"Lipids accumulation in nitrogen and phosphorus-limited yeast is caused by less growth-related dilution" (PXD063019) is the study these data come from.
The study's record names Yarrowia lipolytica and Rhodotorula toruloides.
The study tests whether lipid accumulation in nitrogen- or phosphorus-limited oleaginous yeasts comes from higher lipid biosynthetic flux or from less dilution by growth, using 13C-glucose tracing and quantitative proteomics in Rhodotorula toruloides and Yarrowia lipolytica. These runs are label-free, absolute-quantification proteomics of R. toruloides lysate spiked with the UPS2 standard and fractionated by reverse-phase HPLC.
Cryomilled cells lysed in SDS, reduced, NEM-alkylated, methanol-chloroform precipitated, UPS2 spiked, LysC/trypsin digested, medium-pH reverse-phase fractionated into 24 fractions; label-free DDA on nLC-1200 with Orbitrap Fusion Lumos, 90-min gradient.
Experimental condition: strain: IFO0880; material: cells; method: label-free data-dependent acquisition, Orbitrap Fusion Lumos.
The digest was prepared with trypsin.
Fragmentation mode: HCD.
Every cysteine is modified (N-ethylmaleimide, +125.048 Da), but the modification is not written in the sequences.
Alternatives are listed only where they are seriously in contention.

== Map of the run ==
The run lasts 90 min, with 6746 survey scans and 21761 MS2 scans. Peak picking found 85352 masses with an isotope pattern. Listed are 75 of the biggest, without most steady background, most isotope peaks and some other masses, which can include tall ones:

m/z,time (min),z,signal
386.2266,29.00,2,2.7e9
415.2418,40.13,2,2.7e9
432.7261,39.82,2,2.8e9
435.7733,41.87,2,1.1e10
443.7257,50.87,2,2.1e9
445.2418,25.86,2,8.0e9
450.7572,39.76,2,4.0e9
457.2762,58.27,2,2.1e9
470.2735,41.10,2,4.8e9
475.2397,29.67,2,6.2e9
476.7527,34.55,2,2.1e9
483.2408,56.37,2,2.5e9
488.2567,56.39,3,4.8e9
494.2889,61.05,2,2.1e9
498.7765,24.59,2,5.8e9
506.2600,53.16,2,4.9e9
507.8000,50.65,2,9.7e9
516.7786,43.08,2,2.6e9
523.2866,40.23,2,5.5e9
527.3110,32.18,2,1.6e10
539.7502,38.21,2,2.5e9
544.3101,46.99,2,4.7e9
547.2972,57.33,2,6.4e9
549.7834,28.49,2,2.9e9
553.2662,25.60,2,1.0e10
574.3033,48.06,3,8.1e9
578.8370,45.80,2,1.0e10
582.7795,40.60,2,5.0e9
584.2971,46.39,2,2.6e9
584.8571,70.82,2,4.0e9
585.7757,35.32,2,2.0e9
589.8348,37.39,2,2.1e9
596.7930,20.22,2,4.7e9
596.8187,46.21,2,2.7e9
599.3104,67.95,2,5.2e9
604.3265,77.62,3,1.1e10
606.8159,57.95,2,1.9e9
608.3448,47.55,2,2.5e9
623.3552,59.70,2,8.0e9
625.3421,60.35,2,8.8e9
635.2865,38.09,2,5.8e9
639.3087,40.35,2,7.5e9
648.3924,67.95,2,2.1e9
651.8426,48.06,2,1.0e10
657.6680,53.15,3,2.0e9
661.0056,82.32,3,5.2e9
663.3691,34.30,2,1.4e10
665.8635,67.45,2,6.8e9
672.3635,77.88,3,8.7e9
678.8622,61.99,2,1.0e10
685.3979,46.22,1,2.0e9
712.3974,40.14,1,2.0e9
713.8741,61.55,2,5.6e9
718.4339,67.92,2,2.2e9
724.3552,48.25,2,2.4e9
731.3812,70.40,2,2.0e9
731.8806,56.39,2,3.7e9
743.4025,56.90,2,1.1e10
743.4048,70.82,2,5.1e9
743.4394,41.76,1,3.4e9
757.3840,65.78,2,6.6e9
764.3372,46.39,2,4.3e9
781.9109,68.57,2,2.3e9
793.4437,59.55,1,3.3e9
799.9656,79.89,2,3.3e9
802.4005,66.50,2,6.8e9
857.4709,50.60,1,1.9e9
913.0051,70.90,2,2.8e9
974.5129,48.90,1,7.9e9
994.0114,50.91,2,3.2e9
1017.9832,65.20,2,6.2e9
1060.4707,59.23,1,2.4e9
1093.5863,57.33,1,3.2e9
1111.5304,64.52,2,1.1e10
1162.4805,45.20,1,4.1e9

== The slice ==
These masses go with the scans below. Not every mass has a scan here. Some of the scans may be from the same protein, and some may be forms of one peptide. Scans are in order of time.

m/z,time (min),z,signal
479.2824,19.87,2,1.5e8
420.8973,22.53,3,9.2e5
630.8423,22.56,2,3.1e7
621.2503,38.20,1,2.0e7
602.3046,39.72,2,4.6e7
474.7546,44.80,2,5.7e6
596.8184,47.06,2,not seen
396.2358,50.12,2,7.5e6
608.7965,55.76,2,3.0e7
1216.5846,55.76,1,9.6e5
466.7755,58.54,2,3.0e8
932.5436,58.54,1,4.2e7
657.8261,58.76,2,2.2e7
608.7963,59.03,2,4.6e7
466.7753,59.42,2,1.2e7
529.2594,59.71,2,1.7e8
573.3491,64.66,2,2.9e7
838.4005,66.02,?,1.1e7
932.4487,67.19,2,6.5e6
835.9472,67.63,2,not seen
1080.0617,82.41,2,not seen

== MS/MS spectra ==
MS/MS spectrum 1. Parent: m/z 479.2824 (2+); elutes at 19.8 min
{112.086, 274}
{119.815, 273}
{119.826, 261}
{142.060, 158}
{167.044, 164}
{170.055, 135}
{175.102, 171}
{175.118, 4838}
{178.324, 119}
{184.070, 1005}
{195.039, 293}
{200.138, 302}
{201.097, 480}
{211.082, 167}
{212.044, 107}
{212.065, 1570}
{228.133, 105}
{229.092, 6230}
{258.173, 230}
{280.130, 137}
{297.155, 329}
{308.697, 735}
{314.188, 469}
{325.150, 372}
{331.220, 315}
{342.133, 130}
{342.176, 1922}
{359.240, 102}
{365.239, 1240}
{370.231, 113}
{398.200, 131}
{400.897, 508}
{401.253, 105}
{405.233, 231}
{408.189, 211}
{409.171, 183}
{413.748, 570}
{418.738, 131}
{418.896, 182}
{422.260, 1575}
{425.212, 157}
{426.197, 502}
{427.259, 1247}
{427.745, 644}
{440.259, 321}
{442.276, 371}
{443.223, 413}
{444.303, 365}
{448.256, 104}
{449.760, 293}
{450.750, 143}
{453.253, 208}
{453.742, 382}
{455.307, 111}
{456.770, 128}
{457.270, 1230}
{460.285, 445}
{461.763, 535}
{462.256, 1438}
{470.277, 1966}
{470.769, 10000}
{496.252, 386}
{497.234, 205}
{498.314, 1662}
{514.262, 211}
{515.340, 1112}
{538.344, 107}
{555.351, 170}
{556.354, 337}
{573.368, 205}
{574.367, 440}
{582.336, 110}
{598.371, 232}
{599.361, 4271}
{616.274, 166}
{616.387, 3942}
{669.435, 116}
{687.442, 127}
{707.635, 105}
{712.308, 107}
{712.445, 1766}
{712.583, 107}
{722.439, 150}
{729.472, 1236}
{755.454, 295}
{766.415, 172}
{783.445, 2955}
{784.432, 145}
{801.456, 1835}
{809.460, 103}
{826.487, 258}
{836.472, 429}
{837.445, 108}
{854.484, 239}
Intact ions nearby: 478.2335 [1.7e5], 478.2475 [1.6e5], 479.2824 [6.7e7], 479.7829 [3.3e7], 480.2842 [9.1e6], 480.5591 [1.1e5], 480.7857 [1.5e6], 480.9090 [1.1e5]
Best match: NNITAIRR (0.99)
Source protein: T-complex protein 1 subunit gamma (AAT19DRAFT_15715, A0A2T0A4M0)
Peaks accounted for:
mz,ion
175.118,y(1) +R
331.220,y(2) +R
444.303,y(3) +I
515.340,y(4) +A
258.173,y(4)(2+)
616.387,y(5) +T
308.697,y(5)(2+)
729.472,y(6) +I
365.239,y(6)(2+)
422.260,y(7)(2+) +N
229.092,b(2) +NN
342.176,b(3) +I
443.223,b(4) +T
514.262,b(5) +A
783.445,b(7) +IR
498.314,y(4)-17
598.371,y(5)-18
599.361,y(5)-17
712.445,y(6)-17
826.487,y(7)-17
413.748,y(7)-17(2+)
211.082,b(2)-18
212.065,b(2)-17
325.150,b(3)-17
425.212,b(4)-18
426.197,b(4)-17
496.252,b(5)-18
497.234,b(5)-17
766.415,b(7)-17
201.097,a(2)
755.454,a(7)
470.277,precursor-18(2+)
470.769,precursor-17(2+)
200.138,int(NI-28)
228.133,int(NI)
442.276,int(TAIR)
112.086,R-17 immonium

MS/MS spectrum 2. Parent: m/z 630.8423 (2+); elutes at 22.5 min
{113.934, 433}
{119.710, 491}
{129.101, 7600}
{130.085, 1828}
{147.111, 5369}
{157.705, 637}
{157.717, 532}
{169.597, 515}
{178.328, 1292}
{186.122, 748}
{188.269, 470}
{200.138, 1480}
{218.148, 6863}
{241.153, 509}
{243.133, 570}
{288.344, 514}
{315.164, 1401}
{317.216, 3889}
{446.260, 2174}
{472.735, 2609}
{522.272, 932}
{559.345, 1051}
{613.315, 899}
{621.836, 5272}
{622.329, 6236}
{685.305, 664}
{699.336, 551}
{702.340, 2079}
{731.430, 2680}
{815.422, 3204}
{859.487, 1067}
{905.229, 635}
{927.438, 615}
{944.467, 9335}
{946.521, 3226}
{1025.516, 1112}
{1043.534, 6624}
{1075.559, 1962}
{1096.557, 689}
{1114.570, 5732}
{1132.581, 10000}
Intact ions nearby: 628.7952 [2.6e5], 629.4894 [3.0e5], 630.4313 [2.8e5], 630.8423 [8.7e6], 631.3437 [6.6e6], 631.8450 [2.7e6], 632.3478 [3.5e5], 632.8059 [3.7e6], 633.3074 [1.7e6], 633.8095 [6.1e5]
Best match: KGESQTAIEVAK (0.99)
Source protein: T-complex protein 1 subunit gamma (AAT19DRAFT_15715, A0A2T0A4M0)
Peaks accounted for:
mz,ion
147.111,y(1) +K
218.148,y(2) +A
317.216,y(3) +V
446.260,y(4) +E
559.345,y(5) +I
731.430,y(7) +TA
859.487,y(8) +Q
946.521,y(9) +S
1075.559,y(10) +E
1132.581,y(11) +G
186.122,b(2) +KG
315.164,b(3) +E
702.340,b(7)
815.422,b(8) +I
944.467,b(9) +E
472.735,b(9)(2+)
1043.534,b(10) +V
522.272,b(10)(2+)
1114.570,b(11) +A
129.101,y(1)-18
130.085,y(1)-17
200.138,y(2)-18
685.305,b(7)-17
927.438,b(9)-17
1025.516,b(10)-18
1096.557,b(11)-18
621.836,precursor-18(2+)
622.329,precursor-17(2+)
243.133,int(IE)

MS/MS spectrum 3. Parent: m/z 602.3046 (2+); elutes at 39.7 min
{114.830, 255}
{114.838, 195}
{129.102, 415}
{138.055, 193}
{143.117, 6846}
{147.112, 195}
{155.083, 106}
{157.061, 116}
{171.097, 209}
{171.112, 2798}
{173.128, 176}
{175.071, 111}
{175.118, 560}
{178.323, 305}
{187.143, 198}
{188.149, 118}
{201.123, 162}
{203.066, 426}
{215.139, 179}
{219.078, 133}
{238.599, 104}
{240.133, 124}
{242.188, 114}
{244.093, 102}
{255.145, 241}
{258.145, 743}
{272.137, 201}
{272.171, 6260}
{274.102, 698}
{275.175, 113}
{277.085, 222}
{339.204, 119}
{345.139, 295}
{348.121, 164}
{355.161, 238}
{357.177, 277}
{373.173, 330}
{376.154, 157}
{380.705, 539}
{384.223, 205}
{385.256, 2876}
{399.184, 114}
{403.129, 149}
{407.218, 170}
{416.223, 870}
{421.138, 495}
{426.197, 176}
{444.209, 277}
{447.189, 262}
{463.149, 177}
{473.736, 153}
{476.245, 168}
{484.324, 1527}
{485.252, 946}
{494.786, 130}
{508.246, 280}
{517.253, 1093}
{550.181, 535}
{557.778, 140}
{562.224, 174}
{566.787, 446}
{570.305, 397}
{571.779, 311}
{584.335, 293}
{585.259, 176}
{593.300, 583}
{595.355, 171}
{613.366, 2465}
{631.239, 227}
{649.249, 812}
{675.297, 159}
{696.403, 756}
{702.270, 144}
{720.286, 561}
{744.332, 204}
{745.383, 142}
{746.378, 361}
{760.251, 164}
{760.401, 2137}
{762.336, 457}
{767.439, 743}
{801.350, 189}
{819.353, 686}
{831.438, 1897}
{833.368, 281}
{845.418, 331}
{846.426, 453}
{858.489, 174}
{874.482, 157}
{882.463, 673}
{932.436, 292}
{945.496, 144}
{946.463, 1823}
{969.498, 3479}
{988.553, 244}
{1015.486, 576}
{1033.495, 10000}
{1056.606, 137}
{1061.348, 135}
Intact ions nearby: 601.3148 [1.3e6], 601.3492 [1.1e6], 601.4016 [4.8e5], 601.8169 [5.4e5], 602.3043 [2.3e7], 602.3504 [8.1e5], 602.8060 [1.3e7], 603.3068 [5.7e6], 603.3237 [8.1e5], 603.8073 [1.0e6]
Best match: AVSDAM[Oxidation]EVIPR (0.99)
Source protein: T-complex protein 1 subunit gamma (AAT19DRAFT_15715, A0A2T0A4M0)
Peaks accounted for:
mz,ion
175.118,y(1) +R
272.171,y(2) +P
385.256,y(3) +I
484.324,y(4) +V
613.366,y(5) +E
760.401,y(6) +M[Oxidation]
380.705,y(6)(2+)
831.438,y(7) +A
416.223,y(7)(2+)
946.463,y(8) +D
473.736,y(8)(2+)
1033.495,y(9) +S
517.253,y(9)(2+)
566.787,y(10)(2+) +V
171.112,b(2) +AV
258.145,b(3) +S
373.173,b(4) +D
444.209,b(5) +A
720.286,b(7) +M[Oxidation]E
819.353,b(8) +V
932.436,b(9) +I
255.145,y(2)-17
595.355,y(5)-18
696.403,y(6)-64
767.439,y(7)-64
384.223,y(7)-64(2+)
407.218,y(7)-18(2+)
882.463,y(8)-64
969.498,y(9)-64
1015.486,y(9)-18
485.252,y(9)-64(2+)
508.246,y(9)-18(2+)
557.778,y(10)-18(2+)
240.133,b(3)-18
355.161,b(4)-18
426.197,b(5)-18
702.270,b(7)-18
801.350,b(8)-18
143.117,a(2)
570.305,precursor-64(2+)
593.300,precursor-18(2+)
175.071,int(SD-28)
203.066,int(SD)
219.078,int(AM[Oxidation])
274.102,int(SDA)
277.085,int(M[Oxidation]E)
348.121,int(AM[Oxidation]E)
376.154,int(M[Oxidation]EV)
421.138,int(SDAM[Oxidation])
447.189,int(AM[Oxidation]EV)
463.149,int(DAM[Oxidation]E)

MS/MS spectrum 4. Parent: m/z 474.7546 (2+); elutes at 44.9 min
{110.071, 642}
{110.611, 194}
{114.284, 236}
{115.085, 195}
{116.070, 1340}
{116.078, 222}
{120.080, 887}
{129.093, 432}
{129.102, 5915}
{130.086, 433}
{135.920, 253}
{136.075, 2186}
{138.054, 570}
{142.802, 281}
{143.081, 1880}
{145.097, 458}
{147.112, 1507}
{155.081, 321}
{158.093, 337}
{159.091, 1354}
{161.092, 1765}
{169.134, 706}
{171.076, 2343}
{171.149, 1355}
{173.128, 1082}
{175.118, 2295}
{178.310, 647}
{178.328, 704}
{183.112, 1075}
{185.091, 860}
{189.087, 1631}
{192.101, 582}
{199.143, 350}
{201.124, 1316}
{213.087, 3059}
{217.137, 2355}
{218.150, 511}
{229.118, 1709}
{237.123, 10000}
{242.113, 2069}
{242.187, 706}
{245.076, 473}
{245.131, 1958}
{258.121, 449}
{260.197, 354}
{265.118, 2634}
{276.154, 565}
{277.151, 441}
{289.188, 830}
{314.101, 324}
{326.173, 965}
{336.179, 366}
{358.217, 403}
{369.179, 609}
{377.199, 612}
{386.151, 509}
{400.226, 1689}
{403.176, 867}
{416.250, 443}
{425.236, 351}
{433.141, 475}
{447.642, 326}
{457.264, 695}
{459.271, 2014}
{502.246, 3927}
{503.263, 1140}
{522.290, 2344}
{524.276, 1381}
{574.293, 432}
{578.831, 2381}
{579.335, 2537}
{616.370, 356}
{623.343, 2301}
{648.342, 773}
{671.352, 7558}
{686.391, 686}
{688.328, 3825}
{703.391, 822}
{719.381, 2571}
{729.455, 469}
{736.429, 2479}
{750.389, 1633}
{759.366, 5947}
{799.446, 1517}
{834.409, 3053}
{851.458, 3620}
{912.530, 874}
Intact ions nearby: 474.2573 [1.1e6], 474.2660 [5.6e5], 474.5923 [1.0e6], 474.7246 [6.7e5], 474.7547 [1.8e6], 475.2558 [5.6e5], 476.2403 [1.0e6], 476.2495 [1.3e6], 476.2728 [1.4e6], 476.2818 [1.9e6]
Best match: PDIVFTEK (0.99)
Source protein: T-complex protein 1 subunit gamma (AAT19DRAFT_15715, A0A2T0A4M0)
Peaks accounted for:
mz,ion
147.112,y(1) +K
276.154,y(2) +E
377.199,y(3) +T
524.276,y(4) +F
623.343,y(5) +V
736.429,y(6) +I
851.458,y(7) +D
213.087,b(2) +PD
326.173,b(3) +I
425.236,b(4) +V
129.102,y(1)-18
130.086,y(1)-17
834.409,y(7)-17
185.091,a(2)
120.080,F immonium

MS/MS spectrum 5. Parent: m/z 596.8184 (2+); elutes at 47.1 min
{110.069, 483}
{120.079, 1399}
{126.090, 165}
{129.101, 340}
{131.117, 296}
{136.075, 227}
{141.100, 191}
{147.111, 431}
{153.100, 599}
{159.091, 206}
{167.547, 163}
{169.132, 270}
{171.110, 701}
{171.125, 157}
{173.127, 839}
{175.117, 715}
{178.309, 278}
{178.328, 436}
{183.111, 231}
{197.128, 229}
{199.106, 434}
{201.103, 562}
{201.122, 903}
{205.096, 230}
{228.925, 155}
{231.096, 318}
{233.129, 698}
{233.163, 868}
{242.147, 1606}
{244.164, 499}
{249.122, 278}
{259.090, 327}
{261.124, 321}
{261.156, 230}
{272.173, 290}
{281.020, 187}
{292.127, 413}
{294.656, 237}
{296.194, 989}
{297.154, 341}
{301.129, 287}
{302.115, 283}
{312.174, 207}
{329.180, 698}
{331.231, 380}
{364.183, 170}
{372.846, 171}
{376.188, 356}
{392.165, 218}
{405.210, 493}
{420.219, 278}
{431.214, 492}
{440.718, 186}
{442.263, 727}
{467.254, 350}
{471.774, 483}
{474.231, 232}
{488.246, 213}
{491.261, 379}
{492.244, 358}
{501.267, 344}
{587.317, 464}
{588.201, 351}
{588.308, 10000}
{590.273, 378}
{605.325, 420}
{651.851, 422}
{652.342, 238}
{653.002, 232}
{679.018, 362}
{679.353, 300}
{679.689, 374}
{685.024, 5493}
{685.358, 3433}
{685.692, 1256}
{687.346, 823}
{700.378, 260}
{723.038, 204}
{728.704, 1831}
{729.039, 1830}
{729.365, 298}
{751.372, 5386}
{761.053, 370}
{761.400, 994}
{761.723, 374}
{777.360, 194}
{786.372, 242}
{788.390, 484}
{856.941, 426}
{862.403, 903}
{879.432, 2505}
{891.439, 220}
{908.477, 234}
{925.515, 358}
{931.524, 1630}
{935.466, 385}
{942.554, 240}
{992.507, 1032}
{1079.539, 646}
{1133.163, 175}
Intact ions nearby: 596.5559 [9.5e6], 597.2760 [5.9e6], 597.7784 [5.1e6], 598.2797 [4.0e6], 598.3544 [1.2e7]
Best match: LSLQYPASTGR (0.99)
Source protein: RHTO0S05e06348g1_1 (RHTO0S_05e06348g, A0A061AZ67)
Peaks accounted for:
mz,ion
175.117,y(1) +R
420.219,y(4) +STG
491.261,y(5) +A
588.308,y(6) +P
294.656,y(6)(2+)
751.372,y(7) +Y
376.188,y(7)(2+)
879.432,y(8) +Q
992.507,y(9) +L
1079.539,y(10) +S
201.122,b(2) +LS
442.263,b(4) +LQ
605.325,b(5) +Y
474.231,y(5)-17
862.403,y(8)-17
431.214,y(8)-18(2+)
488.246,y(9)-17(2+)
183.111,b(2)-18
296.194,b(3)-18
587.317,b(5)-18
685.358,b(6)-17
173.127,a(2)
242.147,int(LQ)
292.127,int(QY)
329.180,int(SLQ)
405.210,int(LQY)
492.244,int(SLQY)
136.075,Y immonium

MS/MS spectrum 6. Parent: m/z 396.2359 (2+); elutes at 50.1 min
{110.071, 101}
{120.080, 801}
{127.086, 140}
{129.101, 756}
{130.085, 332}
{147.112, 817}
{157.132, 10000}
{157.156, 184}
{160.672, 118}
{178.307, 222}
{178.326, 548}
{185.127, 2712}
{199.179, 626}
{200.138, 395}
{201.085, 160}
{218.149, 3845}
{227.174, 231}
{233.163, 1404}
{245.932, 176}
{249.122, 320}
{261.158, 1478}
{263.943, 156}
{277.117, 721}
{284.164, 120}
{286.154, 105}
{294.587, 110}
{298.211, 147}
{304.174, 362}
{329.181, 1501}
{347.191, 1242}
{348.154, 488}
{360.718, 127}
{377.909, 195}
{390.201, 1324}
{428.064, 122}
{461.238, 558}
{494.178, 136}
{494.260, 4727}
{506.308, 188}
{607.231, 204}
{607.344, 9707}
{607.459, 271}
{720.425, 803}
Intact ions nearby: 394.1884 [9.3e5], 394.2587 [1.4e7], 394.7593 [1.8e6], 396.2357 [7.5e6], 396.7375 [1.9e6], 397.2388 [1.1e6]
Best match: ALLFEAK (0.99)
Source protein: DNA sliding clamp PCNA (AAT19DRAFT_16318, A0A2T0A2Z8)
Peaks accounted for:
mz,ion
147.112,y(1) +K
218.149,y(2) +A
347.191,y(3) +E
494.260,y(4) +F
607.344,y(5) +L
304.174,y(5)(2+)
720.425,y(6) +L
360.718,y(6)(2+)
185.127,b(2) +AL
298.211,b(3) +L
129.101,y(1)-18
130.085,y(1)-17
200.138,y(2)-18
329.181,y(3)-18
157.132,a(2)
199.179,int(LL-28)
201.085,int(EA)
227.174,int(LL)
233.163,int(LF-28)
249.122,int(FE-28)
261.158,int(LF)
277.117,int(FE)
348.154,int(FEA)
390.201,int(LFE)
461.238,int(LFEA)
120.080,F immonium

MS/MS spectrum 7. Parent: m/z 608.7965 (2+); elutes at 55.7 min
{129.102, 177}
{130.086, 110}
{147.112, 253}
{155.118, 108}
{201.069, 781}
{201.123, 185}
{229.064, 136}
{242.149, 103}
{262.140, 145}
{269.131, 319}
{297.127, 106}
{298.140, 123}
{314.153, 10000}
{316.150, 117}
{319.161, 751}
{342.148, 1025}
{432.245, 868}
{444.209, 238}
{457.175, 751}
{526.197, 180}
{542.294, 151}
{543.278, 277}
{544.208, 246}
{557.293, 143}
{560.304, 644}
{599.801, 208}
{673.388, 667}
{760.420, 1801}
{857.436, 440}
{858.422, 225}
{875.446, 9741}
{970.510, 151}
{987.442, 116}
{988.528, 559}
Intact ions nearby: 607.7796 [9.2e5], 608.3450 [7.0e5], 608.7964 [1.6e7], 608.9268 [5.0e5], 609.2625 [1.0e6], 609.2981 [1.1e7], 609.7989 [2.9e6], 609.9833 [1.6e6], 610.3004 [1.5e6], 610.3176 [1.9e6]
Best match: CIDSLQLGDK (0.99)
Source protein: RHTO0S05e06348g1_1 (RHTO0S_05e06348g, A0A061AZ67)
Peaks accounted for:
mz,ion
147.112,y(1) +K
262.140,y(2) +D
319.161,y(3) +G
432.245,y(4) +L
560.304,y(5) +Q
673.388,y(6) +L
760.420,y(7) +S
875.446,y(8) +D
988.528,y(9) +I
342.148,b(2) +CI
457.175,b(3) +D
544.208,b(4) +S
129.102,y(1)-18
130.086,y(1)-17
542.294,y(5)-18
543.278,y(5)-17
857.436,y(8)-18
858.422,y(8)-17
526.197,b(4)-18
201.069,a(1)
314.153,a(2)
201.123,int(SL)
242.149,int(LQ)
298.140,int(IDS-18)
316.150,int(IDS)
444.209,int(DSLQ)

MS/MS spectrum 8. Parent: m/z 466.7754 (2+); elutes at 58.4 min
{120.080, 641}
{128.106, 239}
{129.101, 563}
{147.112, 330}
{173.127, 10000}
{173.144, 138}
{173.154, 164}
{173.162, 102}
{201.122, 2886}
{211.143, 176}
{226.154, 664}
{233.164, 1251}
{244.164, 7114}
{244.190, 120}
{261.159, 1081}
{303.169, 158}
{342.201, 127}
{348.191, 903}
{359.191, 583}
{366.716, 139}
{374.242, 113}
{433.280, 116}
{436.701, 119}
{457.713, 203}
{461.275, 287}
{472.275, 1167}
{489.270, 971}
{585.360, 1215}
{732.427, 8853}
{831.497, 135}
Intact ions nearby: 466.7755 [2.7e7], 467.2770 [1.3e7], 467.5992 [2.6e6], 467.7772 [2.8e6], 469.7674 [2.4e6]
Best match: TVFIIDPK (0.99)
Source protein: RHTO0S05e06348g1_1 (RHTO0S_05e06348g, A0A061AZ67)
Peaks accounted for:
mz,ion
147.112,y(1) +K
244.164,y(2) +P
359.191,y(3) +D
472.275,y(4) +I
585.360,y(5) +I
732.427,y(6) +F
366.716,y(6)(2+)
831.497,y(7) +V
201.122,b(2) +TV
348.191,b(3) +F
461.275,b(4) +I
129.101,y(1)-18
226.154,y(2)-18
173.127,a(2)
433.280,a(4)
233.164,int(FI-28)
261.159,int(FI)
342.201,int(IID)
374.242,int(FII)
489.270,int(FIID)
120.080,F immonium

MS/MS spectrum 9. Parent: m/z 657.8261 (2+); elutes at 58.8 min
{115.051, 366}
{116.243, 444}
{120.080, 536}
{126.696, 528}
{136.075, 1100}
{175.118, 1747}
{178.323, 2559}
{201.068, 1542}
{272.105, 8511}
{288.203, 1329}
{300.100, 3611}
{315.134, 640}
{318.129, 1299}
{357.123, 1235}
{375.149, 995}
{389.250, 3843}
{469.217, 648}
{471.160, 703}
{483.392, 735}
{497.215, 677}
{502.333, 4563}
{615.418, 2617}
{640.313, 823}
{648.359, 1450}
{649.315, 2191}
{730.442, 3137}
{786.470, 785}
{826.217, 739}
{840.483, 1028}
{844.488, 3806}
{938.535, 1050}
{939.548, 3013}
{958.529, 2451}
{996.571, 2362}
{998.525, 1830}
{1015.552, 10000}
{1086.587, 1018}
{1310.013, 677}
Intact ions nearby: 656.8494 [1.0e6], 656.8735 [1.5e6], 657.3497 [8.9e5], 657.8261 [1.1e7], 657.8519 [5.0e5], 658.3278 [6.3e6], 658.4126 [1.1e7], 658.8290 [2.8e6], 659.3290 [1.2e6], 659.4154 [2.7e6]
Best match: CAGNNDILTLR (0.99)
Source protein: DNA sliding clamp PCNA (AAT19DRAFT_16318, A0A2T0A2Z8)
Peaks accounted for:
mz,ion
175.118,y(1) +R
288.203,y(2) +L
389.250,y(3) +T
502.333,y(4) +L
615.418,y(5) +I
730.442,y(6) +D
844.488,y(7) +N
958.529,y(8) +N
1015.552,y(9) +G
1086.587,y(10) +A
300.100,b(2) +CA
357.123,b(3) +G
471.160,b(4) +N
998.525,y(9)-17
201.068,a(1)
272.105,a(2)
649.315,precursor-17(2+)

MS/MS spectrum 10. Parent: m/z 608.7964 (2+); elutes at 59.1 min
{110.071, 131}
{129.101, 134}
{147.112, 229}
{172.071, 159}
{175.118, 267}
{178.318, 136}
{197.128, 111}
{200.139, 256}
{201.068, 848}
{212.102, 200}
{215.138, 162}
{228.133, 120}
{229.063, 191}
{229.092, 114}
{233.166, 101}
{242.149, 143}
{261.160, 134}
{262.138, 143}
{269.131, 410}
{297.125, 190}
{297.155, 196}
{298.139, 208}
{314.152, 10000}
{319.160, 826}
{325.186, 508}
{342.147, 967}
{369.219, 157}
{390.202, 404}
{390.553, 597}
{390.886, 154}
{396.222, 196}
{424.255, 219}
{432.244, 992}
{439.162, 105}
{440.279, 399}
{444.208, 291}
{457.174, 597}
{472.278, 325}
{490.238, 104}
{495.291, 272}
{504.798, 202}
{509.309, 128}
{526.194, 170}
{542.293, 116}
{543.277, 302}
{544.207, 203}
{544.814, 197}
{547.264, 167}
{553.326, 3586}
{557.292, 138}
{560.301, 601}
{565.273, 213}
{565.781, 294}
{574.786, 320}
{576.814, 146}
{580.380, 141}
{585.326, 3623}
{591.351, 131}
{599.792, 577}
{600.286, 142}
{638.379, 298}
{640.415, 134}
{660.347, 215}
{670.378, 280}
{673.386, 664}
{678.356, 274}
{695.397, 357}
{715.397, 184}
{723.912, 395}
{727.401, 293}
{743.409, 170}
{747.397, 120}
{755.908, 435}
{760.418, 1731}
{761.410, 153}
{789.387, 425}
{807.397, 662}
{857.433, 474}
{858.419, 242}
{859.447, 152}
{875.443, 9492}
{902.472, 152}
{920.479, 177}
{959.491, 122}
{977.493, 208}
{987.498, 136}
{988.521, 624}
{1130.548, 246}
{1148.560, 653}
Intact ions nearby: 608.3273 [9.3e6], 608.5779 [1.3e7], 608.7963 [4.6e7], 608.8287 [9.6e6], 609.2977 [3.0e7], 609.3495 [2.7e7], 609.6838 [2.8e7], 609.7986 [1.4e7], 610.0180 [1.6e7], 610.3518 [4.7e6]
The same precursor as scan 7, but 3 min later. Recurring here: scan 7's y(2), y(3), y(4), y(5), y(6), y(7), y(8) and y(9).
Best match: CIDSLQLGDK (0.99)
Source protein: RHTO0S05e06348g1_1 (RHTO0S_05e06348g, A0A061AZ67)
Peaks accounted for:
mz,ion
147.112,y(1) +K
262.138,y(2) +D
319.160,y(3) +G
432.244,y(4) +L
560.301,y(5) +Q
673.386,y(6) +L
760.418,y(7) +S
875.443,y(8) +D
988.521,y(9) +I
342.147,b(2) +CI
457.174,b(3) +D
544.207,b(4) +S
129.101,y(1)-18
542.293,y(5)-18
543.277,y(5)-17
857.433,y(8)-18
858.419,y(8)-17
439.162,b(3)-18
526.194,b(4)-18
201.068,a(1)
314.152,a(2)
599.792,precursor-18(2+)
600.286,precursor-17(2+)
242.149,int(LQ)
444.208,int(DSLQ)

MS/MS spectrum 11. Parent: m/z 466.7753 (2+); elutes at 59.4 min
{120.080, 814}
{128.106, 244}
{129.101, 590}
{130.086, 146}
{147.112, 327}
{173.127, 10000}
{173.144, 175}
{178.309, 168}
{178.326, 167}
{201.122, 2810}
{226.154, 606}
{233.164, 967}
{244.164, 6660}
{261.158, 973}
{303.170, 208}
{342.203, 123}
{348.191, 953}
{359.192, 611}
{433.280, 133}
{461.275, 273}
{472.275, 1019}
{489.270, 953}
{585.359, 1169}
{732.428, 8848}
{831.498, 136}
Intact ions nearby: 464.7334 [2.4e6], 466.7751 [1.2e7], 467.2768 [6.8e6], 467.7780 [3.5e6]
Same precursor as scan 8. The peaks in common include that scan's b(4), y(1), y(2), y(3), y(4), y(5), y(6) and y(7).
Best match: TVFIIDPK (0.99)
Source protein: RHTO0S05e06348g1_1 (RHTO0S_05e06348g, A0A061AZ67)
Peaks accounted for:
mz,ion
147.112,y(1) +K
244.164,y(2) +P
359.192,y(3) +D
472.275,y(4) +I
585.359,y(5) +I
732.428,y(6) +F
831.498,y(7) +V
201.122,b(2) +TV
348.191,b(3) +F
461.275,b(4) +I
129.101,y(1)-18
130.086,y(1)-17
226.154,y(2)-18
173.127,a(2)
433.280,a(4)
233.164,int(FI-28)
261.158,int(FI)
342.203,int(IID)
489.270,int(FIID)
120.080,F immonium

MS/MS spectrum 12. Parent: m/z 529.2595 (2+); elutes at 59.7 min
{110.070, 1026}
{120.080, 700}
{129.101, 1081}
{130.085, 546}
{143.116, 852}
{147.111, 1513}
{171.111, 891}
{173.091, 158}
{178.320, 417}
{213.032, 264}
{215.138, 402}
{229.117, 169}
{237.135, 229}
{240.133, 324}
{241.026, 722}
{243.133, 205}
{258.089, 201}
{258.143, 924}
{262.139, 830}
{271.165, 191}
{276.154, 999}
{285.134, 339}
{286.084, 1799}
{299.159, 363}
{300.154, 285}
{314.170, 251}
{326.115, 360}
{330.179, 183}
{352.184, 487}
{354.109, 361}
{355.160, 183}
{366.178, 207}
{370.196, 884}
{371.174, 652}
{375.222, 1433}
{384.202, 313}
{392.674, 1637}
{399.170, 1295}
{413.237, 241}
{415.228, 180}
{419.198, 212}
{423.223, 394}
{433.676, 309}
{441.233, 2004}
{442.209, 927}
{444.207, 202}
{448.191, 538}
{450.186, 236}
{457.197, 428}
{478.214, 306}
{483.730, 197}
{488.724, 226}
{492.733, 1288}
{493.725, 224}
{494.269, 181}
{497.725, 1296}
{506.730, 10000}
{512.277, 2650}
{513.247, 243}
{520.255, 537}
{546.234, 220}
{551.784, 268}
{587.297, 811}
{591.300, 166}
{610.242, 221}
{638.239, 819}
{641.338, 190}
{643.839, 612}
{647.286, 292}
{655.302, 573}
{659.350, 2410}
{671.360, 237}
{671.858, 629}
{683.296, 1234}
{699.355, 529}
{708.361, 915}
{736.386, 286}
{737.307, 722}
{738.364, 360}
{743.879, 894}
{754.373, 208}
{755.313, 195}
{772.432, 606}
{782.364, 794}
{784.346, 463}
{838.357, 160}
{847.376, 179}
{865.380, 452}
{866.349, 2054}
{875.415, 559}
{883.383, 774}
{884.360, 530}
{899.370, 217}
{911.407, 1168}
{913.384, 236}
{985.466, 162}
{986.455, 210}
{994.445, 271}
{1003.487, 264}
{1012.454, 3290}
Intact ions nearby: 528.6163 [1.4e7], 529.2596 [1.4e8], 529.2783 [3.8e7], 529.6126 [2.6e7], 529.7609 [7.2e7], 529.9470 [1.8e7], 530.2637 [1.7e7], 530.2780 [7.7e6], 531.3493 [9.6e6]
Best match: CGLFHVEK (0.99)
Source protein: T-complex protein 1 subunit gamma (AAT19DRAFT_15715, A0A2T0A4M0)
Peaks accounted for:
mz,ion
147.111,y(1) +K
276.154,y(2) +E
375.222,y(3) +V
512.277,y(4) +H
659.350,y(5) +F
330.179,y(5)(2+)
772.432,y(6) +L
415.228,y(7)(2+) +G
286.084,b(2) +CG
399.170,b(3) +L
546.234,b(4) +F
683.296,b(5) +H
782.364,b(6) +V
911.407,b(7) +E
129.101,y(1)-18
130.085,y(1)-17
258.143,y(2)-18
494.269,y(4)-18
641.338,y(5)-18
258.089,a(2)
371.174,a(3)
655.302,a(5)
754.373,a(6)
520.255,precursor-18(2+)
366.178,int(HVE)
384.202,int(FHV)
513.247,int(FHVE)
110.070,H immonium
120.080,F immonium
Another precursor seems to contribute: VAELAVQHFITDDK, charge 3, m/z 529.28; its peaks: b(2) 171.111, y(2) 262.139, b(3) 300.154, b(4) 413.237, y(4) 478.214, y(5) 591.300, y(6) 738.364, y(8) 1003.487

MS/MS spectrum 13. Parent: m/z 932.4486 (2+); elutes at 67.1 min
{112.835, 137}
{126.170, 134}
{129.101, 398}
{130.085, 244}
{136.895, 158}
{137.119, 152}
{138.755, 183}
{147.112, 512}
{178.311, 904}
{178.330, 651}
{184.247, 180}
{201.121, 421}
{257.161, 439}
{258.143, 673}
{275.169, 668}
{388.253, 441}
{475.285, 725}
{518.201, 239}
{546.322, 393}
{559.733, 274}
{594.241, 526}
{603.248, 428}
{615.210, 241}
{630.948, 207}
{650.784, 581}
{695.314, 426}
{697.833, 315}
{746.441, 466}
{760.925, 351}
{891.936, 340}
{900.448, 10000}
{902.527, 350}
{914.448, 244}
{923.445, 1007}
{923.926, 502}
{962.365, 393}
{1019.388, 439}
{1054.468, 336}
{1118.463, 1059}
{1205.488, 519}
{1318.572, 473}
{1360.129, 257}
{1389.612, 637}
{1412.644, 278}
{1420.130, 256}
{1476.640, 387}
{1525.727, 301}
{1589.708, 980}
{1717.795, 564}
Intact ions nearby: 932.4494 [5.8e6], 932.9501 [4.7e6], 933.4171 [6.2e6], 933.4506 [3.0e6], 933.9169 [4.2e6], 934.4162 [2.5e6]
Best match: CDRDM[Oxidation]SLGVSLASLQK (0.99)
Source protein: DNA sliding clamp PCNA (AAT19DRAFT_16318, A0A2T0A2Z8)
Peaks accounted for:
mz,ion
147.112,y(1) +K
275.169,y(2) +Q
388.253,y(3) +L
475.285,y(4) +S
546.322,y(5) +A
746.441,y(7) +SL
902.527,y(9) +GV
615.210,b(4)
962.365,b(7) +M[Oxidation]SL
1019.388,b(8) +G
1118.463,b(9) +V
559.733,b(9)(2+)
1205.488,b(10) +S
603.248,b(10)(2+)
1318.572,b(11) +L
1389.612,b(12) +A
695.314,b(12)(2+)
1476.640,b(13) +S
1589.708,b(14) +L
1717.795,b(15) +Q
129.101,y(1)-18
130.085,y(1)-17
257.161,y(2)-18
258.143,y(2)-17
594.241,b(10)-18(2+)
650.784,b(11)-18(2+)
1412.644,b(13)-64
1525.727,b(14)-64
900.448,precursor-64(2+)
923.445,precursor-18(2+)
923.926,precursor-17(2+)
201.121,int(SL)

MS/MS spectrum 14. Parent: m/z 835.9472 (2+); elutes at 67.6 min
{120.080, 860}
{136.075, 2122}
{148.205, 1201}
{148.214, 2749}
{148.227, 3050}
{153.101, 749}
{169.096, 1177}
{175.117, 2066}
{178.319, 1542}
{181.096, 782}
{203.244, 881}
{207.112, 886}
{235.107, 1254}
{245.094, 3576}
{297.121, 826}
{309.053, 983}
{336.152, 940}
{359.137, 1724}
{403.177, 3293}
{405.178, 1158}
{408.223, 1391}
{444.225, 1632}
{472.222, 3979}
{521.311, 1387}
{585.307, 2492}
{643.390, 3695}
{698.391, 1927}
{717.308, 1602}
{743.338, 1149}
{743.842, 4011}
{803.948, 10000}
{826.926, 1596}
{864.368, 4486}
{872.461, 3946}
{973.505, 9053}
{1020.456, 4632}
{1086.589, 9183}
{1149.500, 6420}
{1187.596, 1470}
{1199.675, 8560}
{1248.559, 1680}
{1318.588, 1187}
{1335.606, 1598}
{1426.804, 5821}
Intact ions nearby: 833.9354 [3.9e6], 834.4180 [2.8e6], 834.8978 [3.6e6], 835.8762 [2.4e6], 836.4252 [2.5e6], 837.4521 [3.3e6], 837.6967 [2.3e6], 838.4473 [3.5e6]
Best match: PM[Oxidation]GGILLTNDGNAILR (0.95)
Source protein: T-complex protein 1 subunit gamma (AAT19DRAFT_15715, A0A2T0A4M0)
Peaks accounted for:
mz,ion
175.117,y(1) +R
643.390,y(6)
872.461,y(8) +ND
973.505,y(9) +T
1086.589,y(10) +L
1199.675,y(11) +L
1426.804,y(14) +GGI
245.094,b(2) +PM[Oxidation]
359.137,b(4) +GG
472.222,b(5) +I
585.307,b(6) +L
698.391,b(7) +L
181.096,b(2)-64
408.223,b(5)-64
521.311,b(6)-64
444.225,a(5)
803.948,precursor-64(2+)

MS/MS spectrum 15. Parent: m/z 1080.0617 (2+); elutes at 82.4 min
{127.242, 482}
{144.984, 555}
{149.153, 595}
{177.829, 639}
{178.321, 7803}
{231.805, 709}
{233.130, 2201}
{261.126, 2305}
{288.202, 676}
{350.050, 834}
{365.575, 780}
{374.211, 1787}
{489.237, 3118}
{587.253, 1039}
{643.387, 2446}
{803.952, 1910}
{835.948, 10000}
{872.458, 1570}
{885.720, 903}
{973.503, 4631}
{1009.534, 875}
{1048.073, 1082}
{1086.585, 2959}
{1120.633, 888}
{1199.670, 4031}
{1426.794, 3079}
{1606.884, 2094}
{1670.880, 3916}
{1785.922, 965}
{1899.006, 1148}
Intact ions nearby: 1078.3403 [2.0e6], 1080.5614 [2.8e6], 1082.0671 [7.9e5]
Compared with scan 14, the neutral mass is about 488.23 Da heavier. The peaks in common include scan 14's y(6), y(8), y(9), y(10), y(11) and y(14).
Best match: M[Oxidation]ILDPM[Oxidation]GGILLTNDGNAILR (0.99)
Source protein: T-complex protein 1 subunit gamma (AAT19DRAFT_15715, A0A2T0A4M0)
Peaks accounted for:
mz,ion
288.202,y(2) +LR
643.387,y(6)
872.458,y(8) +ND
973.503,y(9) +T
1086.585,y(10) +L
1199.670,y(11) +L
1426.794,y(14) +GGI
1670.880,y(16) +PM[Oxidation]
835.948,y(16)(2+)
1785.922,y(17) +D
1899.006,y(18) +L
261.126,b(2) +M[Oxidation]I
374.211,b(3) +L
489.237,b(4) +D
1606.884,y(16)-64
803.952,y(16)-64(2+)
1009.534,b(10)-64
233.130,a(2)

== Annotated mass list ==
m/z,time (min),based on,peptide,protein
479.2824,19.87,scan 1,NNITAIRR,T-complex protein 1 subunit gamma (A0A2T0A4M0)
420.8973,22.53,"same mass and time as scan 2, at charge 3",KGESQTAIEVAK,T-complex protein 1 subunit gamma (A0A2T0A4M0)
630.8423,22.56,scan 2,KGESQTAIEVAK,T-complex protein 1 subunit gamma (A0A2T0A4M0)
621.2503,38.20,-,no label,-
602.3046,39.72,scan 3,AVSDAM[Oxidation]EVIPR,T-complex protein 1 subunit gamma (A0A2T0A4M0)
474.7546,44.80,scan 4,PDIVFTEK,T-complex protein 1 subunit gamma (A0A2T0A4M0)
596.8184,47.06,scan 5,LSLQYPASTGR,RHTO0S05e06348g1_1 (A0A061AZ67)
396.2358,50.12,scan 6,ALLFEAK,DNA sliding clamp PCNA (A0A2T0A2Z8)
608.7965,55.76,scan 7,CIDSLQLGDK,RHTO0S05e06348g1_1 (A0A061AZ67)
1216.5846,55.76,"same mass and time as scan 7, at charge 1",CIDSLQLGDK,RHTO0S05e06348g1_1 (A0A061AZ67)
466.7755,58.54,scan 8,TVFIIDPK,RHTO0S05e06348g1_1 (A0A061AZ67)
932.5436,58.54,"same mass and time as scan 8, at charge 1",TVFIIDPK,RHTO0S05e06348g1_1 (A0A061AZ67)
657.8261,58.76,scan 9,CAGNNDILTLR,DNA sliding clamp PCNA (A0A2T0A2Z8)
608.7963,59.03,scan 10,CIDSLQLGDK,RHTO0S05e06348g1_1 (A0A061AZ67)
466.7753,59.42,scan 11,TVFIIDPK,RHTO0S05e06348g1_1 (A0A061AZ67)
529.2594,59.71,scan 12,CGLFHVEK,T-complex protein 1 subunit gamma (A0A2T0A4M0)
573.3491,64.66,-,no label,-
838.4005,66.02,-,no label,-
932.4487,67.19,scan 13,CDRDM[Oxidation]SLGVSLASLQK,DNA sliding clamp PCNA (A0A2T0A2Z8)
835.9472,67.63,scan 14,PM[Oxidation]GGILLTNDGNAILR,T-complex protein 1 subunit gamma (A0A2T0A4M0)
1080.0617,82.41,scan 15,M[Oxidation]ILDPM[Oxidation]GGILLTNDGNAILR,T-complex protein 1 subunit gamma (A0A2T0A4M0)

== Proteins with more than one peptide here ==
- Scans 1, 2, 3, 4, 12, 14 and 15: 7 peptides of T-complex protein 1 subunit gamma (AAT19DRAFT_15715, A0A2T0A4M0). These scans cover residues 47-66, 247-258, 285-292, 305-312, 345-352 and 437-447 of its 542 residues.
- Scans 5, 7, 8, 10 and 11: 3 peptides of RHTO0S05e06348g1_1 (RHTO0S_05e06348g, A0A061AZ67). These scans cover residues 135-142, 147-157 and 165-174 of its 220 residues.
- Scans 6, 9 and 13: 3 peptides of DNA sliding clamp PCNA (AAT19DRAFT_16318, A0A2T0A2Z8). These scans cover residues 62-77, 81-91 and 100-106 of its 390 residues.